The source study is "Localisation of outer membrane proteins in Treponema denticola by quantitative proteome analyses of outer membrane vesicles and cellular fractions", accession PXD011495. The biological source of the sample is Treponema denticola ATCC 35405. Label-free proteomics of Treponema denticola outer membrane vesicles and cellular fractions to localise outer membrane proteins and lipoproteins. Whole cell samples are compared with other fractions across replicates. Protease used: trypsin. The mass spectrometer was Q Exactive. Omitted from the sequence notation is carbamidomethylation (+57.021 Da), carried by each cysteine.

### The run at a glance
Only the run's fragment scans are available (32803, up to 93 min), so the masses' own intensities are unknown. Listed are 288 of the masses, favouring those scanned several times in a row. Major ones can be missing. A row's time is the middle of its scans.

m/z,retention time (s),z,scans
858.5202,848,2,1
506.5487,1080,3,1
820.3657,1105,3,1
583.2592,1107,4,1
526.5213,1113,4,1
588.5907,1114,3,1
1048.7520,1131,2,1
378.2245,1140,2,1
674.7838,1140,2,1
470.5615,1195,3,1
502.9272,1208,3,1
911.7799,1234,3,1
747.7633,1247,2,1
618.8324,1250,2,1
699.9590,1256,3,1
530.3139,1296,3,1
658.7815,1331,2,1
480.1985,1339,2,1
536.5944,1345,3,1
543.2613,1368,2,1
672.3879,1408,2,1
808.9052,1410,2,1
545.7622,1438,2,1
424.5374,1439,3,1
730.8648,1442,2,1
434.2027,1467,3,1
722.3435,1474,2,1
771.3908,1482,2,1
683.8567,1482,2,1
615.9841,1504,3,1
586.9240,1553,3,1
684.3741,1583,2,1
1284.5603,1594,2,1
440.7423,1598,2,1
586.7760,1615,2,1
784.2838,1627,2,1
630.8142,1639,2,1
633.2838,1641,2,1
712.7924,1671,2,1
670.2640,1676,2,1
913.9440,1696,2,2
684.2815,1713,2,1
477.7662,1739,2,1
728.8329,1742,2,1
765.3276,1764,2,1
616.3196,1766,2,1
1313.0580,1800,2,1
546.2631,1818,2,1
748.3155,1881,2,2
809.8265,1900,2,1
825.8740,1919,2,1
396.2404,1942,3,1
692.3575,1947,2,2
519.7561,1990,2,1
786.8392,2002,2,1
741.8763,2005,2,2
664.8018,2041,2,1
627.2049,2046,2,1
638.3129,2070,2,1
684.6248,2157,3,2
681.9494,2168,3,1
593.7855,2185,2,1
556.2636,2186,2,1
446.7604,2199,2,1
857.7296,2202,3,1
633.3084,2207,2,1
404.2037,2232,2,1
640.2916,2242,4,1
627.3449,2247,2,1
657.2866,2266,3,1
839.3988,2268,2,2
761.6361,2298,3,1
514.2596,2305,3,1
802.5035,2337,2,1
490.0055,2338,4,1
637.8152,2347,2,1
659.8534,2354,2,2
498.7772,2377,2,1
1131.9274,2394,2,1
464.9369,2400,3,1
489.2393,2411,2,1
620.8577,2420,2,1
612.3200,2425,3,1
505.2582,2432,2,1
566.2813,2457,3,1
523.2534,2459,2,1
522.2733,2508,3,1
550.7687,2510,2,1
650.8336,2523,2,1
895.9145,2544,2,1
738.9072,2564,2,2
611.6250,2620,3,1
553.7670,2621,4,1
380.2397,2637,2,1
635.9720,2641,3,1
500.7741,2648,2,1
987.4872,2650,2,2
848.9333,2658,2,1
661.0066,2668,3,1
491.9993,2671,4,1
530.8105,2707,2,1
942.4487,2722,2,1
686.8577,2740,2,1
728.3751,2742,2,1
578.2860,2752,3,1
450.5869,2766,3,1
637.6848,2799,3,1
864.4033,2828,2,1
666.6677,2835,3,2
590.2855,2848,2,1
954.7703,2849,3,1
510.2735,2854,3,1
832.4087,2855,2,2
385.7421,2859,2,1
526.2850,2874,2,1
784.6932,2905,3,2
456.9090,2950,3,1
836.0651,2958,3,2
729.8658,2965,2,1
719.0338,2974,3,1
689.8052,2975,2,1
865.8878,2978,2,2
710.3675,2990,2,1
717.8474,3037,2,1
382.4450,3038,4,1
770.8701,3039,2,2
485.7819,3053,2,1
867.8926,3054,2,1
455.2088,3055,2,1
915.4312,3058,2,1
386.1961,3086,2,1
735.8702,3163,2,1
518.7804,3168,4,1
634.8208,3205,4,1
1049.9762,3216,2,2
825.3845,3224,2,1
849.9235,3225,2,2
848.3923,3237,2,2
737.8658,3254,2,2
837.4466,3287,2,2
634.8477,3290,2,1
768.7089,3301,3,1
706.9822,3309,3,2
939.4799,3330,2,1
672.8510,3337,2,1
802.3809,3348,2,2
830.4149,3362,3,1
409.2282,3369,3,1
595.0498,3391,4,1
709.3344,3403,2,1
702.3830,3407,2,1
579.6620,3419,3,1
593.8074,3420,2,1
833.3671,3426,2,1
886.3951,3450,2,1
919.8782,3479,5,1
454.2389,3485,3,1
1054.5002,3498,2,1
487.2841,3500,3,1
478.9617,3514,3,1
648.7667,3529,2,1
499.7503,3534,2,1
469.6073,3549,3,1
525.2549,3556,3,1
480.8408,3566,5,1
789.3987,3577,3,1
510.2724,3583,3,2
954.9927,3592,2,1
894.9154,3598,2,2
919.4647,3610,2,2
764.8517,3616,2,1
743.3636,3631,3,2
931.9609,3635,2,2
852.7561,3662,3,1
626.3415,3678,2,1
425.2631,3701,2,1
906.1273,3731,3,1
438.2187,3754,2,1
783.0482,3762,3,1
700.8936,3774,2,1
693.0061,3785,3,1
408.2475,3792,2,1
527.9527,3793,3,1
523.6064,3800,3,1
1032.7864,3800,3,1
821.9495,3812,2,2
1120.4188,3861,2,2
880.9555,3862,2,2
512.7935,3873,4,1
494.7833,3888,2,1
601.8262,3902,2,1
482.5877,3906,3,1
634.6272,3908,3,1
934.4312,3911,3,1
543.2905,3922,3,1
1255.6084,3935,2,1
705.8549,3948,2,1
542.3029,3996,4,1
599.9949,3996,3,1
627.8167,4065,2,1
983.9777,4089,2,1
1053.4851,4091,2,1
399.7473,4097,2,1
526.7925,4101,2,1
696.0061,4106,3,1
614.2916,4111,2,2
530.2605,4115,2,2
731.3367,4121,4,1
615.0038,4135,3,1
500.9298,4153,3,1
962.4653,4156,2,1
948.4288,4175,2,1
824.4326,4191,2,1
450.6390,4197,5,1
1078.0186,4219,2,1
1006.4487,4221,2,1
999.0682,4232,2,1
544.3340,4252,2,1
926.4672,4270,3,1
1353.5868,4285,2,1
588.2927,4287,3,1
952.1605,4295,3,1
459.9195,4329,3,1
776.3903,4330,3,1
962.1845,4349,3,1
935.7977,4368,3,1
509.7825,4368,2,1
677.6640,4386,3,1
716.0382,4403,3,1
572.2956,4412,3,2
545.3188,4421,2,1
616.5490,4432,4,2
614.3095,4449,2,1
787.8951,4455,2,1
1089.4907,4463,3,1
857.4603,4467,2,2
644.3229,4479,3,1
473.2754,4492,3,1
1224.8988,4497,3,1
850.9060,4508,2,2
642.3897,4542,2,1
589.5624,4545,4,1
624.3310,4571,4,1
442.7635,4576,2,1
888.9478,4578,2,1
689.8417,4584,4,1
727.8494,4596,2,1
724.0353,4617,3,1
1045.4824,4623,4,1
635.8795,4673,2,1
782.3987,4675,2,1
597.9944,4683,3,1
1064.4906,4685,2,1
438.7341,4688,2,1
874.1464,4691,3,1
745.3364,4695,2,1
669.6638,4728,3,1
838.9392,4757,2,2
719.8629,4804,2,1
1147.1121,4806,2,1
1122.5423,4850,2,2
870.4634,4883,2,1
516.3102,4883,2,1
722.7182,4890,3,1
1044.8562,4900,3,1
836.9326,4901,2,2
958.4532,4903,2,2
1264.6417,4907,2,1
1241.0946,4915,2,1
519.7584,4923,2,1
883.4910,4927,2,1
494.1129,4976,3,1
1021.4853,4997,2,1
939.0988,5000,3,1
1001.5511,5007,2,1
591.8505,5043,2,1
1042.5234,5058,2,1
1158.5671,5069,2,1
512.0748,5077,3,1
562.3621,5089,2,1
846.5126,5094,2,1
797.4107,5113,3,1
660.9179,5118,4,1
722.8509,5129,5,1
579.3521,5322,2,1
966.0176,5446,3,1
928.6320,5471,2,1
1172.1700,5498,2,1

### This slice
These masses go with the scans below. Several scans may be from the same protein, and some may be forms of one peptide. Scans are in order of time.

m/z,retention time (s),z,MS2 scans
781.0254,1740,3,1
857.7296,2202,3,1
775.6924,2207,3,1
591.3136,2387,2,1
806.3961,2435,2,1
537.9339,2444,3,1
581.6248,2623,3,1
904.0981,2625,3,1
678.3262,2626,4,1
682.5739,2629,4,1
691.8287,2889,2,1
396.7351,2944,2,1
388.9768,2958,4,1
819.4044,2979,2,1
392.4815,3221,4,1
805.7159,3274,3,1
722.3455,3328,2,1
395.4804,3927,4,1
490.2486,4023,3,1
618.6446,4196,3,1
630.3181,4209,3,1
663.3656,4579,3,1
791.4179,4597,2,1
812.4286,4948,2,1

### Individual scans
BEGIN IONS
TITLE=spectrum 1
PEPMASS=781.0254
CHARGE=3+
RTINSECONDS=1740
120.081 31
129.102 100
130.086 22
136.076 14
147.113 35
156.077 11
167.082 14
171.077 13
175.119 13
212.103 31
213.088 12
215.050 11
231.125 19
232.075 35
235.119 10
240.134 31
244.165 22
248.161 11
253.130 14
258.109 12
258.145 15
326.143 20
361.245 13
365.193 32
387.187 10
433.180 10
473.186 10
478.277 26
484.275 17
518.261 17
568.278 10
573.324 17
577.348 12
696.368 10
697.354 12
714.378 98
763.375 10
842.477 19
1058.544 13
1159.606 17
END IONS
Matches:
* PNNM[+15.9949]GSFTSTETSEKPVNQEK - good, 90%
Protein: Probable endolytic peptidoglycan transglycosylase RlpA (rlpA, Q73L35)
Peak identities:
- y1 +K, 147.113
- y4 +NQE, 518.261
- y6 +PV, 714.378
- y7 +K, 842.477
- y9 +SE, 1058.544
- y10 +T, 1159.606
- b2 +PN, 212.103
- b3 +N, 326.143
- b4 +M[+15.9949], 473.186
- y1-H2O, 129.102
- y1-NH3, 130.086
- y2-H2O, 258.145
- y3-NH3, 387.187
- y6-H2O, 696.368
- y6-NH3, 697.354
- internal-QE, 258.109
- immonium F, 120.081

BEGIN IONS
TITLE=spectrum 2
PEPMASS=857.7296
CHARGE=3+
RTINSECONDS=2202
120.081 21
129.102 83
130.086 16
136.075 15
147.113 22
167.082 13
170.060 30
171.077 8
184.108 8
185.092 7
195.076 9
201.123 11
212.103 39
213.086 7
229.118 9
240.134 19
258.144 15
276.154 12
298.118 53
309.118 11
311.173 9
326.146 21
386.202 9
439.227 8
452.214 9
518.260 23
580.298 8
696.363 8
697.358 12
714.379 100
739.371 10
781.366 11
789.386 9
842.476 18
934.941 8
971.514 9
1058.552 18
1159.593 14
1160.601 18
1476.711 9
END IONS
Matches:
* IDPNNM[+15.9949]GSFTSTETSEKPVNQEK as its M+2 isotope - good, 90%
Protein: Probable endolytic peptidoglycan transglycosylase RlpA (rlpA, Q73L35)
Peak identities:
- y1 +K, 147.113
- y2 +E, 276.154
- y4 +NQ, 518.260
- y6 +PV, 714.379
- y7 +K, 842.476
- y8 +E, 971.514
- y9 +S, 1058.552
- y10 +T, 1159.593
- y10²⁺, 580.298
- y13 +STE, 1476.711
- y14²⁺ +T, 789.386
- y17²⁺ +GSF, 934.941
- b2 +ID, 229.118
- y1-H2O, 129.102
- y1-NH3, 130.086
- y2-H2O, 258.144
- y3-H2O, 386.202
- y6-H2O, 696.363
- y6-NH3, 697.358
- a2, 201.123
- internal-PN-CO, 184.108
- internal-DP-CO, 185.092
- internal-PN, 212.103
- internal-DP, 213.086
- internal-PVN, 311.173
- internal-PNN, 326.146
- internal-PVNQ, 439.227
- immonium F, 120.081
- y10 iso1, 1160.601

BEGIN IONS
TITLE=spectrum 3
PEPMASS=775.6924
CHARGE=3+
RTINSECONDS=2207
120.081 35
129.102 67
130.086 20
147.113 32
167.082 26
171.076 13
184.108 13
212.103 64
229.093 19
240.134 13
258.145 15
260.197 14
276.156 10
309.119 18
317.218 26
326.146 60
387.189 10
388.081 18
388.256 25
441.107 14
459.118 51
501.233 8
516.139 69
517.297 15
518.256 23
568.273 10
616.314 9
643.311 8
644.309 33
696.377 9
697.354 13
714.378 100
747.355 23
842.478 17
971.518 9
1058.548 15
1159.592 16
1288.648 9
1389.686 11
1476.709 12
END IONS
Against scan 1, the neutral mass is about 16.00 Da lighter. The peaks in common include that scan's b2, b3, y1, y4, y6, y7, y9 and y10.
Matches:
* PNNMGSFTSTETSEKPVNQEK - firm, 99%
Protein: Probable endolytic peptidoglycan transglycosylase RlpA (rlpA, Q73L35)
Peak identities:
- y1 +K, 147.113
- y2 +E, 276.156
- y4 +NQ, 518.256
- y6 +PV, 714.378
- y7 +K, 842.478
- y8 +E, 971.518
- y9 +S, 1058.548
- y10 +T, 1159.592
- y11 +E, 1288.648
- y12 +T, 1389.686
- y13 +S, 1476.709
- b2 +PN, 212.103
- b3 +N, 326.146
- y1-H2O, 129.102
- y1-NH3, 130.086
- y2-H2O, 258.145
- y3-NH3, 387.189
- y4-NH3, 501.233
- y6-NH3, 697.354
- b3-NH3, 309.119
- a2, 184.108
- internal-NN, 229.093
- internal-PVNQE, 568.273
- immonium F, 120.081

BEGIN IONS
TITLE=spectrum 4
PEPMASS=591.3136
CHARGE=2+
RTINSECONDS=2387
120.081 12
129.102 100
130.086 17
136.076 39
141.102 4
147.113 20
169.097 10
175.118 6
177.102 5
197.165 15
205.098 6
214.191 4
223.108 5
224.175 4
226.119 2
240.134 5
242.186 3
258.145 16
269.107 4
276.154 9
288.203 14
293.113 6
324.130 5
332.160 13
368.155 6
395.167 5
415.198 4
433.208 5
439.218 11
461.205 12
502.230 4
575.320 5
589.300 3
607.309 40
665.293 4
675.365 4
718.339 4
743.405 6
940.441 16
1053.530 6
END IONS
Matches:
* KIGFEPAYEK - firm, 99%
Protein: Probable endolytic peptidoglycan transglycosylase RlpA (rlpA, Q73L35)
Peak identities:
- y1 +K, 147.113
- y2 +E, 276.154
- y3 +Y, 439.218
- y5 +PA, 607.309
- y8 +GFE, 940.441
- y9 +I, 1053.530
- b2 +KI, 242.186
- b5 +GFE, 575.320
- b7 +PA, 743.405
- y1-H2O, 129.102
- y1-NH3, 130.086
- y2-H2O, 258.145
- y5-H2O, 589.300
- y6-H2O, 718.339
- y7-H2O²⁺, 433.208
- b2-H2O, 224.175
- a2, 214.191
- internal-PA-CO, 141.102
- internal-PA, 169.097
- internal-GF-CO, 177.102
- internal-GF, 205.098
- internal-YE, 293.113
- internal-PAY, 332.160
- internal-EPAY, 461.205
- immonium F, 120.081
- immonium Y, 136.076

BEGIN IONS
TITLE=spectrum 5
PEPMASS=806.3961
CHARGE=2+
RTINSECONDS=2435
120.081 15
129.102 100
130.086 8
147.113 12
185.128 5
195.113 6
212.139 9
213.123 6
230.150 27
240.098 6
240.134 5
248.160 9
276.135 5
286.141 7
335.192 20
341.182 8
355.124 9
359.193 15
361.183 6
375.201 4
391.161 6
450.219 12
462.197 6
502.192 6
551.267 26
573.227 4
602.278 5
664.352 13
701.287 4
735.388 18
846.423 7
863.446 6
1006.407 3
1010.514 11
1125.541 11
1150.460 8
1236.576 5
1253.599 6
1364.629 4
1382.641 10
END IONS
Matches:
* TKEQDFQALTDSTK - firm, 99%
Protein: Probable endolytic peptidoglycan transglycosylase RlpA (rlpA, Q73L35)
Peak identities:
- y1 +K, 147.113
- y2 +T, 248.160
- y3 +S, 335.192
- y4 +D, 450.219
- y5 +T, 551.267
- y6 +L, 664.352
- y7 +A, 735.388
- y8 +Q, 863.446
- y9 +F, 1010.514
- y10 +D, 1125.541
- y11 +Q, 1253.599
- y12 +E, 1382.641
- b2 +TK, 230.150
- b3 +E, 359.193
- b5 +QD, 602.278
- b12, 1364.629
- y1-H2O, 129.102
- y1-NH3, 130.086
- y8-NH3, 846.423
- y11-NH3, 1236.576
- b2-H2O, 212.139
- b2-NH3, 213.123
- b3-H2O, 341.182
- internal-AL, 185.128
- internal-FQ, 276.135
- internal-QDF, 391.161
- internal-DFQA, 462.197
- immonium F, 120.081

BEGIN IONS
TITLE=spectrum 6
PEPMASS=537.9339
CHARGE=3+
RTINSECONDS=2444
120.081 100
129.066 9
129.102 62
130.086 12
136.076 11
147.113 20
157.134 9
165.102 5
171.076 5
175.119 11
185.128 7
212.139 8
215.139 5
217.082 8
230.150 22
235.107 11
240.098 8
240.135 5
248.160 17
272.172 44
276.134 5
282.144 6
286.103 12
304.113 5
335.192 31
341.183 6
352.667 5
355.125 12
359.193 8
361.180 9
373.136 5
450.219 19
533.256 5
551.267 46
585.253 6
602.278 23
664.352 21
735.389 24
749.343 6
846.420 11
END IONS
The same neutral mass as scan 5, in a different charge state and at about the same time. Shared peaks include scan 5's b5, y1, y2, y3, y4, y5, y6 and y7.
Matches:
* TKEQDFQALTDSTK - firm, 99%
Protein: Probable endolytic peptidoglycan transglycosylase RlpA (rlpA, Q73L35)
Peak identities:
- y1 +K, 147.113
- y2 +T, 248.160
- y3 +S, 335.192
- y4 +D, 450.219
- y5 +T, 551.267
- y5²⁺, 276.134
- y6 +L, 664.352
- y7 +A, 735.389
- b2 +TK, 230.150
- b3 +E, 359.193
- b5 +QD, 602.278
- b6 +F, 749.343
- y1-H2O, 129.102
- y1-NH3, 130.086
- y5-H2O, 533.256
- y8-NH3, 846.420
- b2-H2O, 212.139
- b3-H2O, 341.183
- b5-NH3, 585.253
- internal-AL-CO, 157.134
- internal-AL, 185.128
- internal-LT, 215.139
- internal-TD, 217.082
- internal-TDS-H2O, 286.103
- internal-TDS, 304.113
- internal-EQD-H2O, 355.125
- internal-EQD, 373.136
- immonium F, 120.081

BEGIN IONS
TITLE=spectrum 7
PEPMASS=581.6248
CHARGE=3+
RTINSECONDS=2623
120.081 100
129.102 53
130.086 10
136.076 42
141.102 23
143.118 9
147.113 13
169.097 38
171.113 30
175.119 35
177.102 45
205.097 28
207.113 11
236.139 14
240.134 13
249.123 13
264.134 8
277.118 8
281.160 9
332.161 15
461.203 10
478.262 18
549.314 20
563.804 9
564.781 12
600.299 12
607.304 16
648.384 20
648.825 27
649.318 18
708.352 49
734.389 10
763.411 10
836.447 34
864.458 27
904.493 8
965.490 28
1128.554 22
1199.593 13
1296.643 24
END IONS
Matches:
* IGFEPAYEKTETTTR - firm, 99%
Protein: Probable endolytic peptidoglycan transglycosylase RlpA (rlpA, Q73L35)
Peak identities:
- y1 +R, 175.119
- y4 +TTT, 478.262
- y5 +E, 607.304
- y6 +T, 708.352
- y7 +K, 836.447
- y8 +E, 965.490
- y9 +Y, 1128.554
- y9²⁺, 564.781
- y10 +A, 1199.593
- y10²⁺, 600.299
- y11 +P, 1296.643
- y11²⁺, 648.825
- b2 +IG, 171.113
- a2, 143.118
- internal-PA-CO, 141.102
- internal-PA, 169.097
- internal-GF-CO, 177.102
- internal-GF, 205.097
- internal-FE-CO, 249.123
- internal-FE, 277.118
- internal-PAY, 332.161
- internal-EPAY, 461.203
- immonium F, 120.081
- immonium Y, 136.076

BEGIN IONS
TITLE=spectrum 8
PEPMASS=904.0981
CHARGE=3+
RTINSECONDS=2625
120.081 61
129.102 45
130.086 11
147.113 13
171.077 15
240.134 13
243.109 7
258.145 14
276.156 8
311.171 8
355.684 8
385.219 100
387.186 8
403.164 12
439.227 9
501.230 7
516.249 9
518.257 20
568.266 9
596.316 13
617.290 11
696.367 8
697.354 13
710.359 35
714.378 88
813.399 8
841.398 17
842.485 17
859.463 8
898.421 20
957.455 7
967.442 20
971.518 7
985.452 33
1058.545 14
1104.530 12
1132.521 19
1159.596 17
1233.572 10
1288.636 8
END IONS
Matches:
* RIDPNNMGSFTSTETSEKPVNQEK as its M+1 isotope - firm, 99%
Protein: Probable endolytic peptidoglycan transglycosylase RlpA (rlpA, Q73L35)
Peak identities:
- y1 +K, 147.113
- y2 +E, 276.156
- y4 +NQ, 518.257
- y6 +PV, 714.378
- y8 +EK, 971.518
- y9 +S, 1058.545
- y10 +T, 1159.596
- y11 +E, 1288.636
- b3 +RID, 385.219
- b5 +PN, 596.316
- b6 +N, 710.359
- b6²⁺, 355.684
- b7 +M, 841.398
- b8 +G, 898.421
- b9 +S, 985.452
- b10 +F, 1132.521
- b11 +T, 1233.572
- b11²⁺, 617.290
- y1-H2O, 129.102
- y1-NH3, 130.086
- y2-H2O, 258.145
- y3-NH3, 387.186
- y4-NH3, 501.230
- y6-H2O, 696.367
- y6-NH3, 697.354
- b9-H2O, 967.442
- a7, 813.399
- a9, 957.455
- a10, 1104.530
- internal-NQ, 243.109
- internal-PVN, 311.171
- internal-PVNQ, 439.227
- immonium F, 120.081

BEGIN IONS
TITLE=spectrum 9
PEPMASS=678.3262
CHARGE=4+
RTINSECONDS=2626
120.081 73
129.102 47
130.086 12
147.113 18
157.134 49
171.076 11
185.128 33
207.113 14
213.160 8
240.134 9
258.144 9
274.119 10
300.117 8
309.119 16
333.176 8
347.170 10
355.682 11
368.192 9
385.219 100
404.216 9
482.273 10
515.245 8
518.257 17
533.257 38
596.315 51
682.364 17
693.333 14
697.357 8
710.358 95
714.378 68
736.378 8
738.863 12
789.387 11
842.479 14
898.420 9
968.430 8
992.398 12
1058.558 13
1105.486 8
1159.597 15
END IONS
Matches:
* RIDPNNMGSFTSTETSEKPVNQEK as its M+1 isotope - firm, 99%
Protein: Probable endolytic peptidoglycan transglycosylase RlpA (rlpA, Q73L35)
Peak identities:
- y1 +K, 147.113
- y3 +QE, 404.216
- y4 +N, 518.257
- y6 +PV, 714.378
- y7 +K, 842.479
- y10 +TSE, 1159.597
- y13²⁺ +STE, 738.863
- y14²⁺ +T, 789.387
- b3 +RID, 385.219
- b4 +P, 482.273
- b5 +N, 596.315
- b6 +N, 710.358
- b6²⁺, 355.682
- b8 +MG, 898.420
- y1-H2O, 129.102
- y1-NH3, 130.086
- y2-H2O, 258.144
- y6-NH3, 697.357
- b3-NH3, 368.192
- b6-NH3, 693.333
- b6-NH3²⁺, 347.170
- b9-NH3, 968.430
- a6, 682.364
- immonium F, 120.081

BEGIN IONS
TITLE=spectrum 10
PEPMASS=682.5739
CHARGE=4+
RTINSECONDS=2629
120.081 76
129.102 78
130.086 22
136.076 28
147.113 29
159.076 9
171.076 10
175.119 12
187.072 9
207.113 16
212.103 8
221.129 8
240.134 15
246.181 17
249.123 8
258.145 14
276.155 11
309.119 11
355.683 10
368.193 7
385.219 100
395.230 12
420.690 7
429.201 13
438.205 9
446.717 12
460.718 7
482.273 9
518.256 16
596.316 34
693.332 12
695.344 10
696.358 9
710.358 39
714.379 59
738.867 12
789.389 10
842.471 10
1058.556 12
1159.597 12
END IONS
Matches:
* RIDPNNM[+15.9949]GSFTSTETSEKPVNQEK as its M+2 isotope - firm, 99%
Protein: Probable endolytic peptidoglycan transglycosylase RlpA (rlpA, Q73L35)
Peak identities:
- y1 +K, 147.113
- y2 +E, 276.155
- y4 +NQ, 518.256
- y6 +PV, 714.379
- y7 +K, 842.471
- y9 +SE, 1058.556
- y10 +T, 1159.597
- y12²⁺ +TE, 695.344
- y13²⁺ +S, 738.867
- y14²⁺ +T, 789.389
- b3 +RID, 385.219
- b4 +P, 482.273
- b5 +N, 596.316
- b6 +N, 710.358
- b6²⁺, 355.683
- b7²⁺ +M[+15.9949], 429.201
- y1-H2O, 129.102
- y1-NH3, 130.086
- y2-H2O, 258.145
- b3-NH3, 368.193
- b6-NH3, 693.332
- b7-NH3²⁺, 420.690
- internal-PN, 212.103
- internal-FT-CO, 221.129
- internal-FT, 249.123
- immonium F, 120.081

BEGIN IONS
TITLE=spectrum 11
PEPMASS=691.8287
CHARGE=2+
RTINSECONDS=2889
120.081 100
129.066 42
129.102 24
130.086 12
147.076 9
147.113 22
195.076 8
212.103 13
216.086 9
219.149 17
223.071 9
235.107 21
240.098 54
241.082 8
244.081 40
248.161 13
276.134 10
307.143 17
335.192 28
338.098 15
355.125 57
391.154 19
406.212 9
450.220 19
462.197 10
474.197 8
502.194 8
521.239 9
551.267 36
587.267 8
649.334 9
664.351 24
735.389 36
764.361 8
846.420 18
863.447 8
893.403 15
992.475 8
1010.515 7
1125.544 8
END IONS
Relative to scan 5, this peptide measures about 229.13 Da lighter. Shared peaks include that scan's y3, y4, y5, y6, y7, y8, y9 and y10.
Matches:
* EQDFQALTDSTK - firm, 99%
Protein: Probable endolytic peptidoglycan transglycosylase RlpA (rlpA, Q73L35)
Peak identities:
- y1 +K, 147.113
- y2 +T, 248.161
- y3 +S, 335.192
- y4 +D, 450.220
- y5 +T, 551.267
- y6 +L, 664.351
- y7 +A, 735.389
- y8 +Q, 863.447
- y9 +F, 1010.515
- y10 +D, 1125.544
- y1-H2O, 129.102
- y1-NH3, 130.086
- y8-NH3, 846.420
- b2-H2O, 240.098
- b2-NH3, 241.082
- b3-H2O, 355.125
- b4-H2O, 502.194
- internal-FQ, 276.134
- internal-DFQA, 462.197
- immonium F, 120.081

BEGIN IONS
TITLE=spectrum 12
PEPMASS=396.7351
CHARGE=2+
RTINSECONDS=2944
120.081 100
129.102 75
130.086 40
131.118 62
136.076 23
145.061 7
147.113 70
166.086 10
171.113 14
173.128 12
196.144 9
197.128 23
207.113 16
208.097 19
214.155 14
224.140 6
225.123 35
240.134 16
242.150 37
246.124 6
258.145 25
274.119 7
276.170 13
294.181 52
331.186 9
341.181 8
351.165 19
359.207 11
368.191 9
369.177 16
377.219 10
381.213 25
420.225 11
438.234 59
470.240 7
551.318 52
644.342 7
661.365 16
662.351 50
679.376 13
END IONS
Matches:
* IQLGSFK - firm, 99%
Protein: Probable endolytic peptidoglycan transglycosylase RlpA (rlpA, Q73L35)
Peak identities:
- y1 +K, 147.113
- y2 +F, 294.181
- y3 +S, 381.213
- y4 +G, 438.234
- y5 +L, 551.318
- y6 +Q, 679.376
- b2 +IQ, 242.150
- y1-H2O, 129.102
- y1-NH3, 130.086
- y2-H2O, 276.170
- y4-H2O, 420.225
- y6-H2O, 661.365
- y6-NH3, 662.351
- y6-H2O²⁺, 331.186
- b2-H2O, 224.140
- b2-NH3, 225.123
- a2, 214.155
- internal-GS, 145.061
- internal-LG, 171.113
- internal-LGS-H2O, 240.134
- internal-LGS, 258.145
- immonium F, 120.081

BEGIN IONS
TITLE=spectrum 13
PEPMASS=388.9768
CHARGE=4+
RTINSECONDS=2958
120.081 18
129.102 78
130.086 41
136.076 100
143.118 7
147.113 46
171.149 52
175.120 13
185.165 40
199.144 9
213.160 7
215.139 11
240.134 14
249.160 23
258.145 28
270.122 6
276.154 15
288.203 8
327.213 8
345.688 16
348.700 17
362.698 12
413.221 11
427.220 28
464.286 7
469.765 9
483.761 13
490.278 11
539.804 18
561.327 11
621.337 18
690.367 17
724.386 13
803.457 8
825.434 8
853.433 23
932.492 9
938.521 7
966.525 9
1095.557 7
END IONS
Matches:
* VVLYGIRPHELEK - good, 90%
Protein: Probable endolytic peptidoglycan transglycosylase RlpA (rlpA, Q73L35)
Peak identities:
- y1 +K, 147.113
- y2 +E, 276.154
- y9²⁺, 539.804
- y10²⁺ +Y, 621.337
- b2 +VV, 199.144
- y1-H2O, 129.102
- y1-NH3, 130.086
- y2-H2O, 258.145
- a2, 171.149
- internal-VL-CO, 185.165
- internal-VL, 213.160
- internal-GIR, 327.213
- internal-YGIR, 490.278
- immonium Y, 136.076

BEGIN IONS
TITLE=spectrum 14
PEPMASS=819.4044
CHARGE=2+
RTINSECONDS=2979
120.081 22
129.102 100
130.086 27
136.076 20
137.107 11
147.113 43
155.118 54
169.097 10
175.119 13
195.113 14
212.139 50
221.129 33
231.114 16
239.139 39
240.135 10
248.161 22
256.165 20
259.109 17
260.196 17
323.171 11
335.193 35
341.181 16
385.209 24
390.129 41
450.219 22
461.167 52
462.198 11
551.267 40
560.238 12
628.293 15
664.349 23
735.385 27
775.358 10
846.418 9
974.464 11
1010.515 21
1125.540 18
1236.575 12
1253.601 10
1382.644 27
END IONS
Against scan 6, this peptide measures about 26.01 Da heavier. Shared peaks include scan 6's y1, y2, y3, y4, y5, y6 and y7. Moved by the same mass: that scan's b2 to 256.165, b3 to 385.209, b5 to 628.293, b6 to 775.358.
Matches:
* [+26.0157]-TKEQDFQALTDSTK - good, 85%
Protein: Probable endolytic peptidoglycan transglycosylase RlpA (rlpA, Q73L35)
Peak identities:
- y1 +K, 147.113
- y2 +T, 248.161
- y3 +S, 335.193
- y4 +D, 450.219
- y5 +T, 551.267
- y6 +L, 664.349
- y7 +A, 735.385
- y9 +FQ, 1010.515
- y10 +D, 1125.540
- y11 +Q, 1253.601
- y12 +E, 1382.644
- b2 +[+26.0157]-TK, 256.165
- b3 +E, 385.209
- b5 +QD, 628.293
- b6 +F, 775.358
- b8 +QA, 974.464
- y1-H2O, 129.102
- y1-NH3, 130.086
- y8-NH3, 846.418
- y11-NH3, 1236.575
- b2-NH3, 239.139
- internal-DFQA, 462.198
- immonium F, 120.081

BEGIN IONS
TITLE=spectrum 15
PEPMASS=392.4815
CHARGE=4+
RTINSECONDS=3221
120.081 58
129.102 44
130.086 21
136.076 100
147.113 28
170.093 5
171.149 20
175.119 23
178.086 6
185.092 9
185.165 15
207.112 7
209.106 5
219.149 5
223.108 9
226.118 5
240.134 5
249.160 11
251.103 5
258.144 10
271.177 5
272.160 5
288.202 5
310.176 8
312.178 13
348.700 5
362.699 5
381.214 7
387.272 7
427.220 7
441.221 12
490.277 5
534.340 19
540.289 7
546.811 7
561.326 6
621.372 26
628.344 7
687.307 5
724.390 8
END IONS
Matches:
* VVLYGIRPHELE[+14.0157]K - speculative, 20%
* VVLYGIRPHE[+14.0157]LEK - speculative, 20%
Protein: Probable endolytic peptidoglycan transglycosylase RlpA (rlpA, Q73L35), if the peptide is right
Peak identities, assuming the first:
- y1 +K, 147.113
- y9²⁺, 546.811
- y10²⁺ +Y, 628.344
- y1-H2O, 129.102
- y1-NH3, 130.086
- y2-H2O, 272.160
- y4-NH3²⁺, 258.144
- a2, 171.149
- internal-YGIR, 490.277
- immonium Y, 136.076

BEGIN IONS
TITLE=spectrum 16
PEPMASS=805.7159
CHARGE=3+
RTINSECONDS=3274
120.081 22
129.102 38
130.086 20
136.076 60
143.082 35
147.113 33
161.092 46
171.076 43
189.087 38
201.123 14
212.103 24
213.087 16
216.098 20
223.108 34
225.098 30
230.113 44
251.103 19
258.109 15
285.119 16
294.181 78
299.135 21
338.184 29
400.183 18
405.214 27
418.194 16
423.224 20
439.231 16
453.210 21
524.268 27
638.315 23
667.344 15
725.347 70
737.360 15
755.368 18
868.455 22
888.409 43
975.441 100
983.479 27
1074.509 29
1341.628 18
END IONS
Matches:
* STQTLSHIDTQEVSYSNTEFK - firm, 99%
Protein: Segregation and condensation protein A (scpA, Q73PC6)
Peak identities:
- y1 +K, 147.113
- y2 +F, 294.181
- y3 +E, 423.224
- y4 +T, 524.268
- y5 +N, 638.315
- y6 +S, 725.347
- y7 +Y, 888.409
- y8 +S, 975.441
- y9 +V, 1074.509
- b2 +ST, 189.087
- b4 +QT, 418.194
- b7 +LSH, 755.368
- b8 +I, 868.455
- b9 +D, 983.479
- b12 +TQE, 1341.628
- y1-H2O, 129.102
- y1-NH3, 130.086
- y3-H2O, 405.214
- b2-H2O, 171.076
- b3-H2O, 299.135
- b4-H2O, 400.183
- b7-H2O, 737.360
- a2, 161.092
- internal-LS, 201.123
- internal-TQ-H2O, 212.103
- internal-NT, 216.098
- internal-SY-CO, 223.108
- internal-SH, 225.098
- internal-TQ, 230.113
- internal-SY, 251.103
- internal-QE, 258.109
- internal-LSH, 338.184
- internal-TLSH, 439.231
- internal-SHID, 453.210
- immonium F, 120.081
- immonium Y, 136.076

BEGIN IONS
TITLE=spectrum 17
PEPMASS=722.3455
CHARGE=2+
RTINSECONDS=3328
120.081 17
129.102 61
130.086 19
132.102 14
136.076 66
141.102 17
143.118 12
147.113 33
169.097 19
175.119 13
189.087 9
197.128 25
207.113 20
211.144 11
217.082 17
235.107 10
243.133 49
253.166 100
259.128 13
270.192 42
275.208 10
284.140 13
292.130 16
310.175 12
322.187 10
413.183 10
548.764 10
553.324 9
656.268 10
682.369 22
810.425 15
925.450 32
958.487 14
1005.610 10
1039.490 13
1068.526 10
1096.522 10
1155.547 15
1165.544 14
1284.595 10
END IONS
Matches:
* IRPWEQDNGSEL - firm, 99%
Protein: Segregation and condensation protein A (scpA, Q73PC6)
Peak identities:
- y1 +L, 132.102
- b2 +IR, 270.192
- b4 +PW, 553.324
- b5 +E, 682.369
- b6 +Q, 810.425
- b7 +D, 925.450
- b8 +N, 1039.490
- b9 +G, 1096.522
- b9²⁺, 548.764
- y2-H2O, 243.133
- b2-NH3, 253.166
- b10-H2O, 1165.544
- a9, 1068.526
- internal-PWE, 413.183
- internal-PWEQD, 656.268

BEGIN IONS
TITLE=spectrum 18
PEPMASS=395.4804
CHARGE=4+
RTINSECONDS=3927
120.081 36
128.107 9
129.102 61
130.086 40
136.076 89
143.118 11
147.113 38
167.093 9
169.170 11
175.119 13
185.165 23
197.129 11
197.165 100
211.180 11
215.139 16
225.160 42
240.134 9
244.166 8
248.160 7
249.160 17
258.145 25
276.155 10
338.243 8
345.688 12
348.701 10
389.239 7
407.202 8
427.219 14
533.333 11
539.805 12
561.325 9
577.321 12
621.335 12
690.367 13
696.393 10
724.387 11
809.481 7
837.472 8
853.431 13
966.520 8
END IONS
Relative to scan 13, the neutral mass is about 26.01 Da heavier. The peaks in common include that scan's y1, y2, y9²⁺ and y10²⁺. Shifted by that mass: scan 13's b2 to 225.160.
Matches:
* [+26.0157]-VVLYGIRPHELEK - good, 85%
Protein: Probable endolytic peptidoglycan transglycosylase RlpA (rlpA, Q73L35)
Peak identities:
- y1 +K, 147.113
- y2 +E, 276.155
- y3 +L, 389.239
- y9²⁺, 539.805
- y10²⁺ +Y, 621.335
- b2 +[+26.0157]-VV, 225.160
- b3 +L, 338.243
- y1-H2O, 129.102
- y1-NH3, 130.086
- y2-H2O, 258.145
- a2, 197.165
- immonium Y, 136.076

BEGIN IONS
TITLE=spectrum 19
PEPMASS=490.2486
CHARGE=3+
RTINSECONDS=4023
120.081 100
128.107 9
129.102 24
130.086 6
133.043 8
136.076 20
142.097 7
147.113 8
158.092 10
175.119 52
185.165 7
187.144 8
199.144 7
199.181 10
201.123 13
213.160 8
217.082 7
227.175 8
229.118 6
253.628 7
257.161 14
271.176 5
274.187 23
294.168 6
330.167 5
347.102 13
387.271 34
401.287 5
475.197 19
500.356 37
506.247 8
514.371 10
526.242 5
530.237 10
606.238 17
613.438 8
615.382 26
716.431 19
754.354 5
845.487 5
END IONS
Matches:
* KGECMFTDLIVR - firm, 99%
Protein: Segregation and condensation protein A (scpA, Q73PC6)
Peak identities:
- y1 +R, 175.119
- y2 +V, 274.187
- y3 +I, 387.271
- y4 +L, 500.356
- y5 +D, 615.382
- y6 +T, 716.431
- b4, 475.197
- b5 +M, 606.238
- y1-NH3, 158.092
- y2-NH3, 257.161
- y7-H2O, 845.487
- internal-IV-CO, 185.165
- internal-LI-CO, 199.181
- internal-DL-CO, 201.123
- internal-IV, 213.160
- internal-TD, 217.082
- internal-LI, 227.175
- internal-DL, 229.118
- internal-TDL, 330.167
- internal-GEC, 347.102
- immonium F, 120.081
- immonium C(cam), 133.043
Probable co-eluting peptide: RHPDYSVVLLLR, 3+, precursor 489.95. Ions: b2 294.168, y3 401.287, b4 506.247, y4 514.371, y5 613.438

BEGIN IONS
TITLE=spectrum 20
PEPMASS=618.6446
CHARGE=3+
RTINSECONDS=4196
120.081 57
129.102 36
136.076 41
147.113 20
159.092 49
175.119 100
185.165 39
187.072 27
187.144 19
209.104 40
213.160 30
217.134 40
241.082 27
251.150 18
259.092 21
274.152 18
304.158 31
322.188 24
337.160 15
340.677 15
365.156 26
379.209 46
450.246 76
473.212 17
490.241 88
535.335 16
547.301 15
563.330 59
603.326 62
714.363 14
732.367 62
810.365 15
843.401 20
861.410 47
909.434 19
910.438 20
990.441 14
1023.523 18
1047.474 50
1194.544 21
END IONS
Matches:
* IQHALPFGEEELWER - firm, 99%
Protein: Segregation and condensation protein A (scpA, Q73PC6)
Peak identities:
- y1 +R, 175.119
- y2 +E, 304.158
- y3 +W, 490.241
- y4 +L, 603.326
- y5 +E, 732.367
- y6 +E, 861.410
- y8 +GE, 1047.474
- y9 +F, 1194.544
- b3 +IQH, 379.209
- b4 +A, 450.246
- b5 +L, 563.330
- y3-NH3, 473.212
- y5-H2O, 714.363
- y6-H2O, 843.401
- a5, 535.335
- internal-GE, 187.072
- internal-HA, 209.104
- internal-EE-H2O, 241.082
- internal-EE, 259.092
- internal-HAL, 322.188
- internal-QHA, 337.160
- immonium F, 120.081
- immonium W, 159.092

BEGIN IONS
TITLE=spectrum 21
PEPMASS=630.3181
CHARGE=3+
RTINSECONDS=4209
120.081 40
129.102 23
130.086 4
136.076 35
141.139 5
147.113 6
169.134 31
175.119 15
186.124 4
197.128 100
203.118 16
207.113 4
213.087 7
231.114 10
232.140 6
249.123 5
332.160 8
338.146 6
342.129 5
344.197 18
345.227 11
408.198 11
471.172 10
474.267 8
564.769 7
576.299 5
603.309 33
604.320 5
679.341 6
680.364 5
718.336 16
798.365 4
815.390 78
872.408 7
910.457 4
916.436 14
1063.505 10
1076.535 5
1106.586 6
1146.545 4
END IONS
Matches:
* AEHILDLYEEVSVNEK as its M+1 isotope - fair, 75%
Protein: Segregation and condensation protein A (scpA, Q73PC6), if the peptide is right
Peak identities:
- y1 +K, 147.113
- y5, 576.299
- b3 +AEH, 338.146
- b6 +ILD, 679.341
- y1-H2O, 129.102
- y1-NH3, 130.086
- y8-NH3, 916.436
- immonium Y, 136.076

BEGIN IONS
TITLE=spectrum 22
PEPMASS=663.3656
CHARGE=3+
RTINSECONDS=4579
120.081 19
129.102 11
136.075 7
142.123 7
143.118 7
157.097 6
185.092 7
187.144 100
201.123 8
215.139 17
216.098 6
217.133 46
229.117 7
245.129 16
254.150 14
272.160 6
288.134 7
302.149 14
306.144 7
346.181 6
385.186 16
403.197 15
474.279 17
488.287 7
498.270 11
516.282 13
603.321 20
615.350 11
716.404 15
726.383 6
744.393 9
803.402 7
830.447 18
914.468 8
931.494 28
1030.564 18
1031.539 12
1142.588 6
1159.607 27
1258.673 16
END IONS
Matches:
* TLPFGTLVEVTNLENGRK - firm, 99%
Protein: Probable endolytic peptidoglycan transglycosylase RlpA (rlpA, Q73L35)
Peak identities:
- y4, 474.279
- y5 +E, 603.321
- y6 +L, 716.404
- y7 +N, 830.447
- y8 +T, 931.494
- y9 +V, 1030.564
- y10 +E, 1159.607
- y11 +V, 1258.673
- b2 +TL, 215.139
- b5 +PFG, 516.282
- y1-H2O, 129.102
- y8-NH3, 914.468
- y10-NH3, 1142.588
- b5-H2O, 498.270
- a2, 187.144
- a5, 488.287
- internal-VT, 201.123
- internal-TN, 216.098
- internal-PF-CO, 217.133
- internal-VE, 229.117
- internal-PF, 245.129
- internal-GTL-H2O, 254.150
- internal-GTL, 272.160
- internal-FGT-H2O, 288.134
- internal-PFG, 302.149
- internal-FGT, 306.144
- internal-PFGT, 403.197
- internal-PFGTLV, 615.350
- immonium F, 120.081

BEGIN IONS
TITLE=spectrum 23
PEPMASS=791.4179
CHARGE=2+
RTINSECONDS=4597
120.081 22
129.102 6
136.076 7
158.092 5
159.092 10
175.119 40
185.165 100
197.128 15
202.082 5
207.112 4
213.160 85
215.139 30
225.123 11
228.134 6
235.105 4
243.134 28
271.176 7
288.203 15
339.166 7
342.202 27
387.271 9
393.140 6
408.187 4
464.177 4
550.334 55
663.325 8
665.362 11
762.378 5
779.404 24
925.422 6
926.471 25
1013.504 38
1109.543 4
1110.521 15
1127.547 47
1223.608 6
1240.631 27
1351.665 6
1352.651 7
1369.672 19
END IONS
Matches:
* VLELNSFNDYVLR - firm, 99%
Protein: Probable endolytic peptidoglycan transglycosylase RlpA (rlpA, Q73L35)
Peak identities:
- y1 +R, 175.119
- y2 +L, 288.203
- y3 +V, 387.271
- y4 +Y, 550.334
- y5 +D, 665.362
- y6 +N, 779.404
- y7 +F, 926.471
- y8 +S, 1013.504
- y9 +N, 1127.547
- y10 +L, 1240.631
- y11 +E, 1369.672
- b2 +VL, 213.160
- b3 +E, 342.202
- y1-NH3, 158.092
- y2-NH3, 271.176
- y6-NH3, 762.378
- y9-H2O, 1109.543
- y9-NH3, 1110.521
- y10-NH3, 1223.608
- y11-H2O, 1351.665
- y11-NH3, 1352.651
- a2, 185.165
- internal-NS, 202.082
- internal-SF-CO, 207.112
- internal-LE-CO, 215.139
- internal-LE-H2O, 225.123
- internal-LN, 228.134
- internal-SF, 235.105
- internal-LE, 243.134
- internal-NDY, 393.140
- internal-SFND, 464.177
- immonium F, 120.081
- immonium Y, 136.076

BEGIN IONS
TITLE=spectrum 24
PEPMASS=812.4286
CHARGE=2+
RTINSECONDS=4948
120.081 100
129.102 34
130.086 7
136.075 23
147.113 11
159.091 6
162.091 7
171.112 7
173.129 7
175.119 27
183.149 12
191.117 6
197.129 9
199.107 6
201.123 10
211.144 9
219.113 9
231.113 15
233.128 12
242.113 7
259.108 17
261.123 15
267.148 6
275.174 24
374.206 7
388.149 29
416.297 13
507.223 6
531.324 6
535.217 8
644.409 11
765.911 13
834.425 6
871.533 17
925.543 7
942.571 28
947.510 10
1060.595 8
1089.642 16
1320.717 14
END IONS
Matches:
* [-17.0265]-QFEFFANILDIKR - firm, 99%
Protein: HNH endonuclease 5 domain-containing protein (TDE_1825, Q73LN7)
Peak identities:
- y1 +R, 175.119
- y3 +IK, 416.297
- y4 +D, 531.324
- y5 +L, 644.409
- y7 +NI, 871.533
- y8 +A, 942.571
- y9 +F, 1089.642
- b2 +[-17.0265]-QF, 259.108
- b3 +E, 388.149
- b4 +F, 535.217
- y8-NH3, 925.543
- a2, 231.113
- a4, 507.223
- internal-FA-CO, 191.117
- internal-FA, 219.113
- immonium F, 120.081

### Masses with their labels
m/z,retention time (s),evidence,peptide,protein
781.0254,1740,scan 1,PNNM[+15.9949]GSFTSTETSEKPVNQEK,rlpA
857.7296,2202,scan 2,IDPNNM[+15.9949]GSFTSTETSEKPVNQEK as its M+2 isotope,rlpA
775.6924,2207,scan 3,PNNMGSFTSTETSEKPVNQEK,rlpA
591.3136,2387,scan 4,KIGFEPAYEK,rlpA
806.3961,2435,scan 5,TKEQDFQALTDSTK,rlpA
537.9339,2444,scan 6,TKEQDFQALTDSTK,rlpA
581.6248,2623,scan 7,IGFEPAYEKTETTTR,rlpA
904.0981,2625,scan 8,RIDPNNMGSFTSTETSEKPVNQEK as its M+1 isotope,rlpA
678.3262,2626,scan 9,RIDPNNMGSFTSTETSEKPVNQEK as its M+1 isotope,rlpA
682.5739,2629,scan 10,RIDPNNM[+15.9949]GSFTSTETSEKPVNQEK as its M+2 isotope,rlpA
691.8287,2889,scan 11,EQDFQALTDSTK,rlpA
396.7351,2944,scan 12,IQLGSFK,rlpA
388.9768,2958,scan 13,VVLYGIRPHELEK,rlpA
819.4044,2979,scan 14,[+26.0157]-TKEQDFQALTDSTK,rlpA
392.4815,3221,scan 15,VVLYGIRPHELE[+14.0157]K (only a guess),"rlpA, if the peptide is right"
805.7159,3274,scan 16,STQTLSHIDTQEVSYSNTEFK,scpA
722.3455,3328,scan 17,IRPWEQDNGSEL,scpA
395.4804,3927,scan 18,[+26.0157]-VVLYGIRPHELEK,rlpA
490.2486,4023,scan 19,KGECMFTDLIVR,scpA
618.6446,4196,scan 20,IQHALPFGEEELWER,scpA
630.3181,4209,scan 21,AEHILDLYEEVSVNEK as its M+1 isotope (uncertain),"scpA, if the peptide is right"
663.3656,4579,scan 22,TLPFGTLVEVTNLENGRK,rlpA
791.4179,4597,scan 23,VLELNSFNDYVLR,rlpA
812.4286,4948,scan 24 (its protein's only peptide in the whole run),[-17.0265]-QFEFFANILDIKR,HNH endonuclease 5 domain-containing protein (Q73LN7) (rests on one peptide)

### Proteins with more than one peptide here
- Scans 1, 2, 3, 4, 5, 6, 7, 8, 9, 10, 11, 12, 13, 14, 18, 22 and 23: 11 peptides of Probable endolytic peptidoglycan transglycosylase RlpA (rlpA, Q73L35). These scans cover residues 60-77, 118-141, 159-172, 193-199, 213-241 and 245-257 of its 261 residues. Scan 15 may belong here too.
- Scans 16, 17, 19 and 20: 4 peptides of Segregation and condensation protein A (scpA, Q73PC6). These scans cover residues 2-22, 141-155, 200-211 and 247-258 of its 258 residues. Scan 21 may belong here too.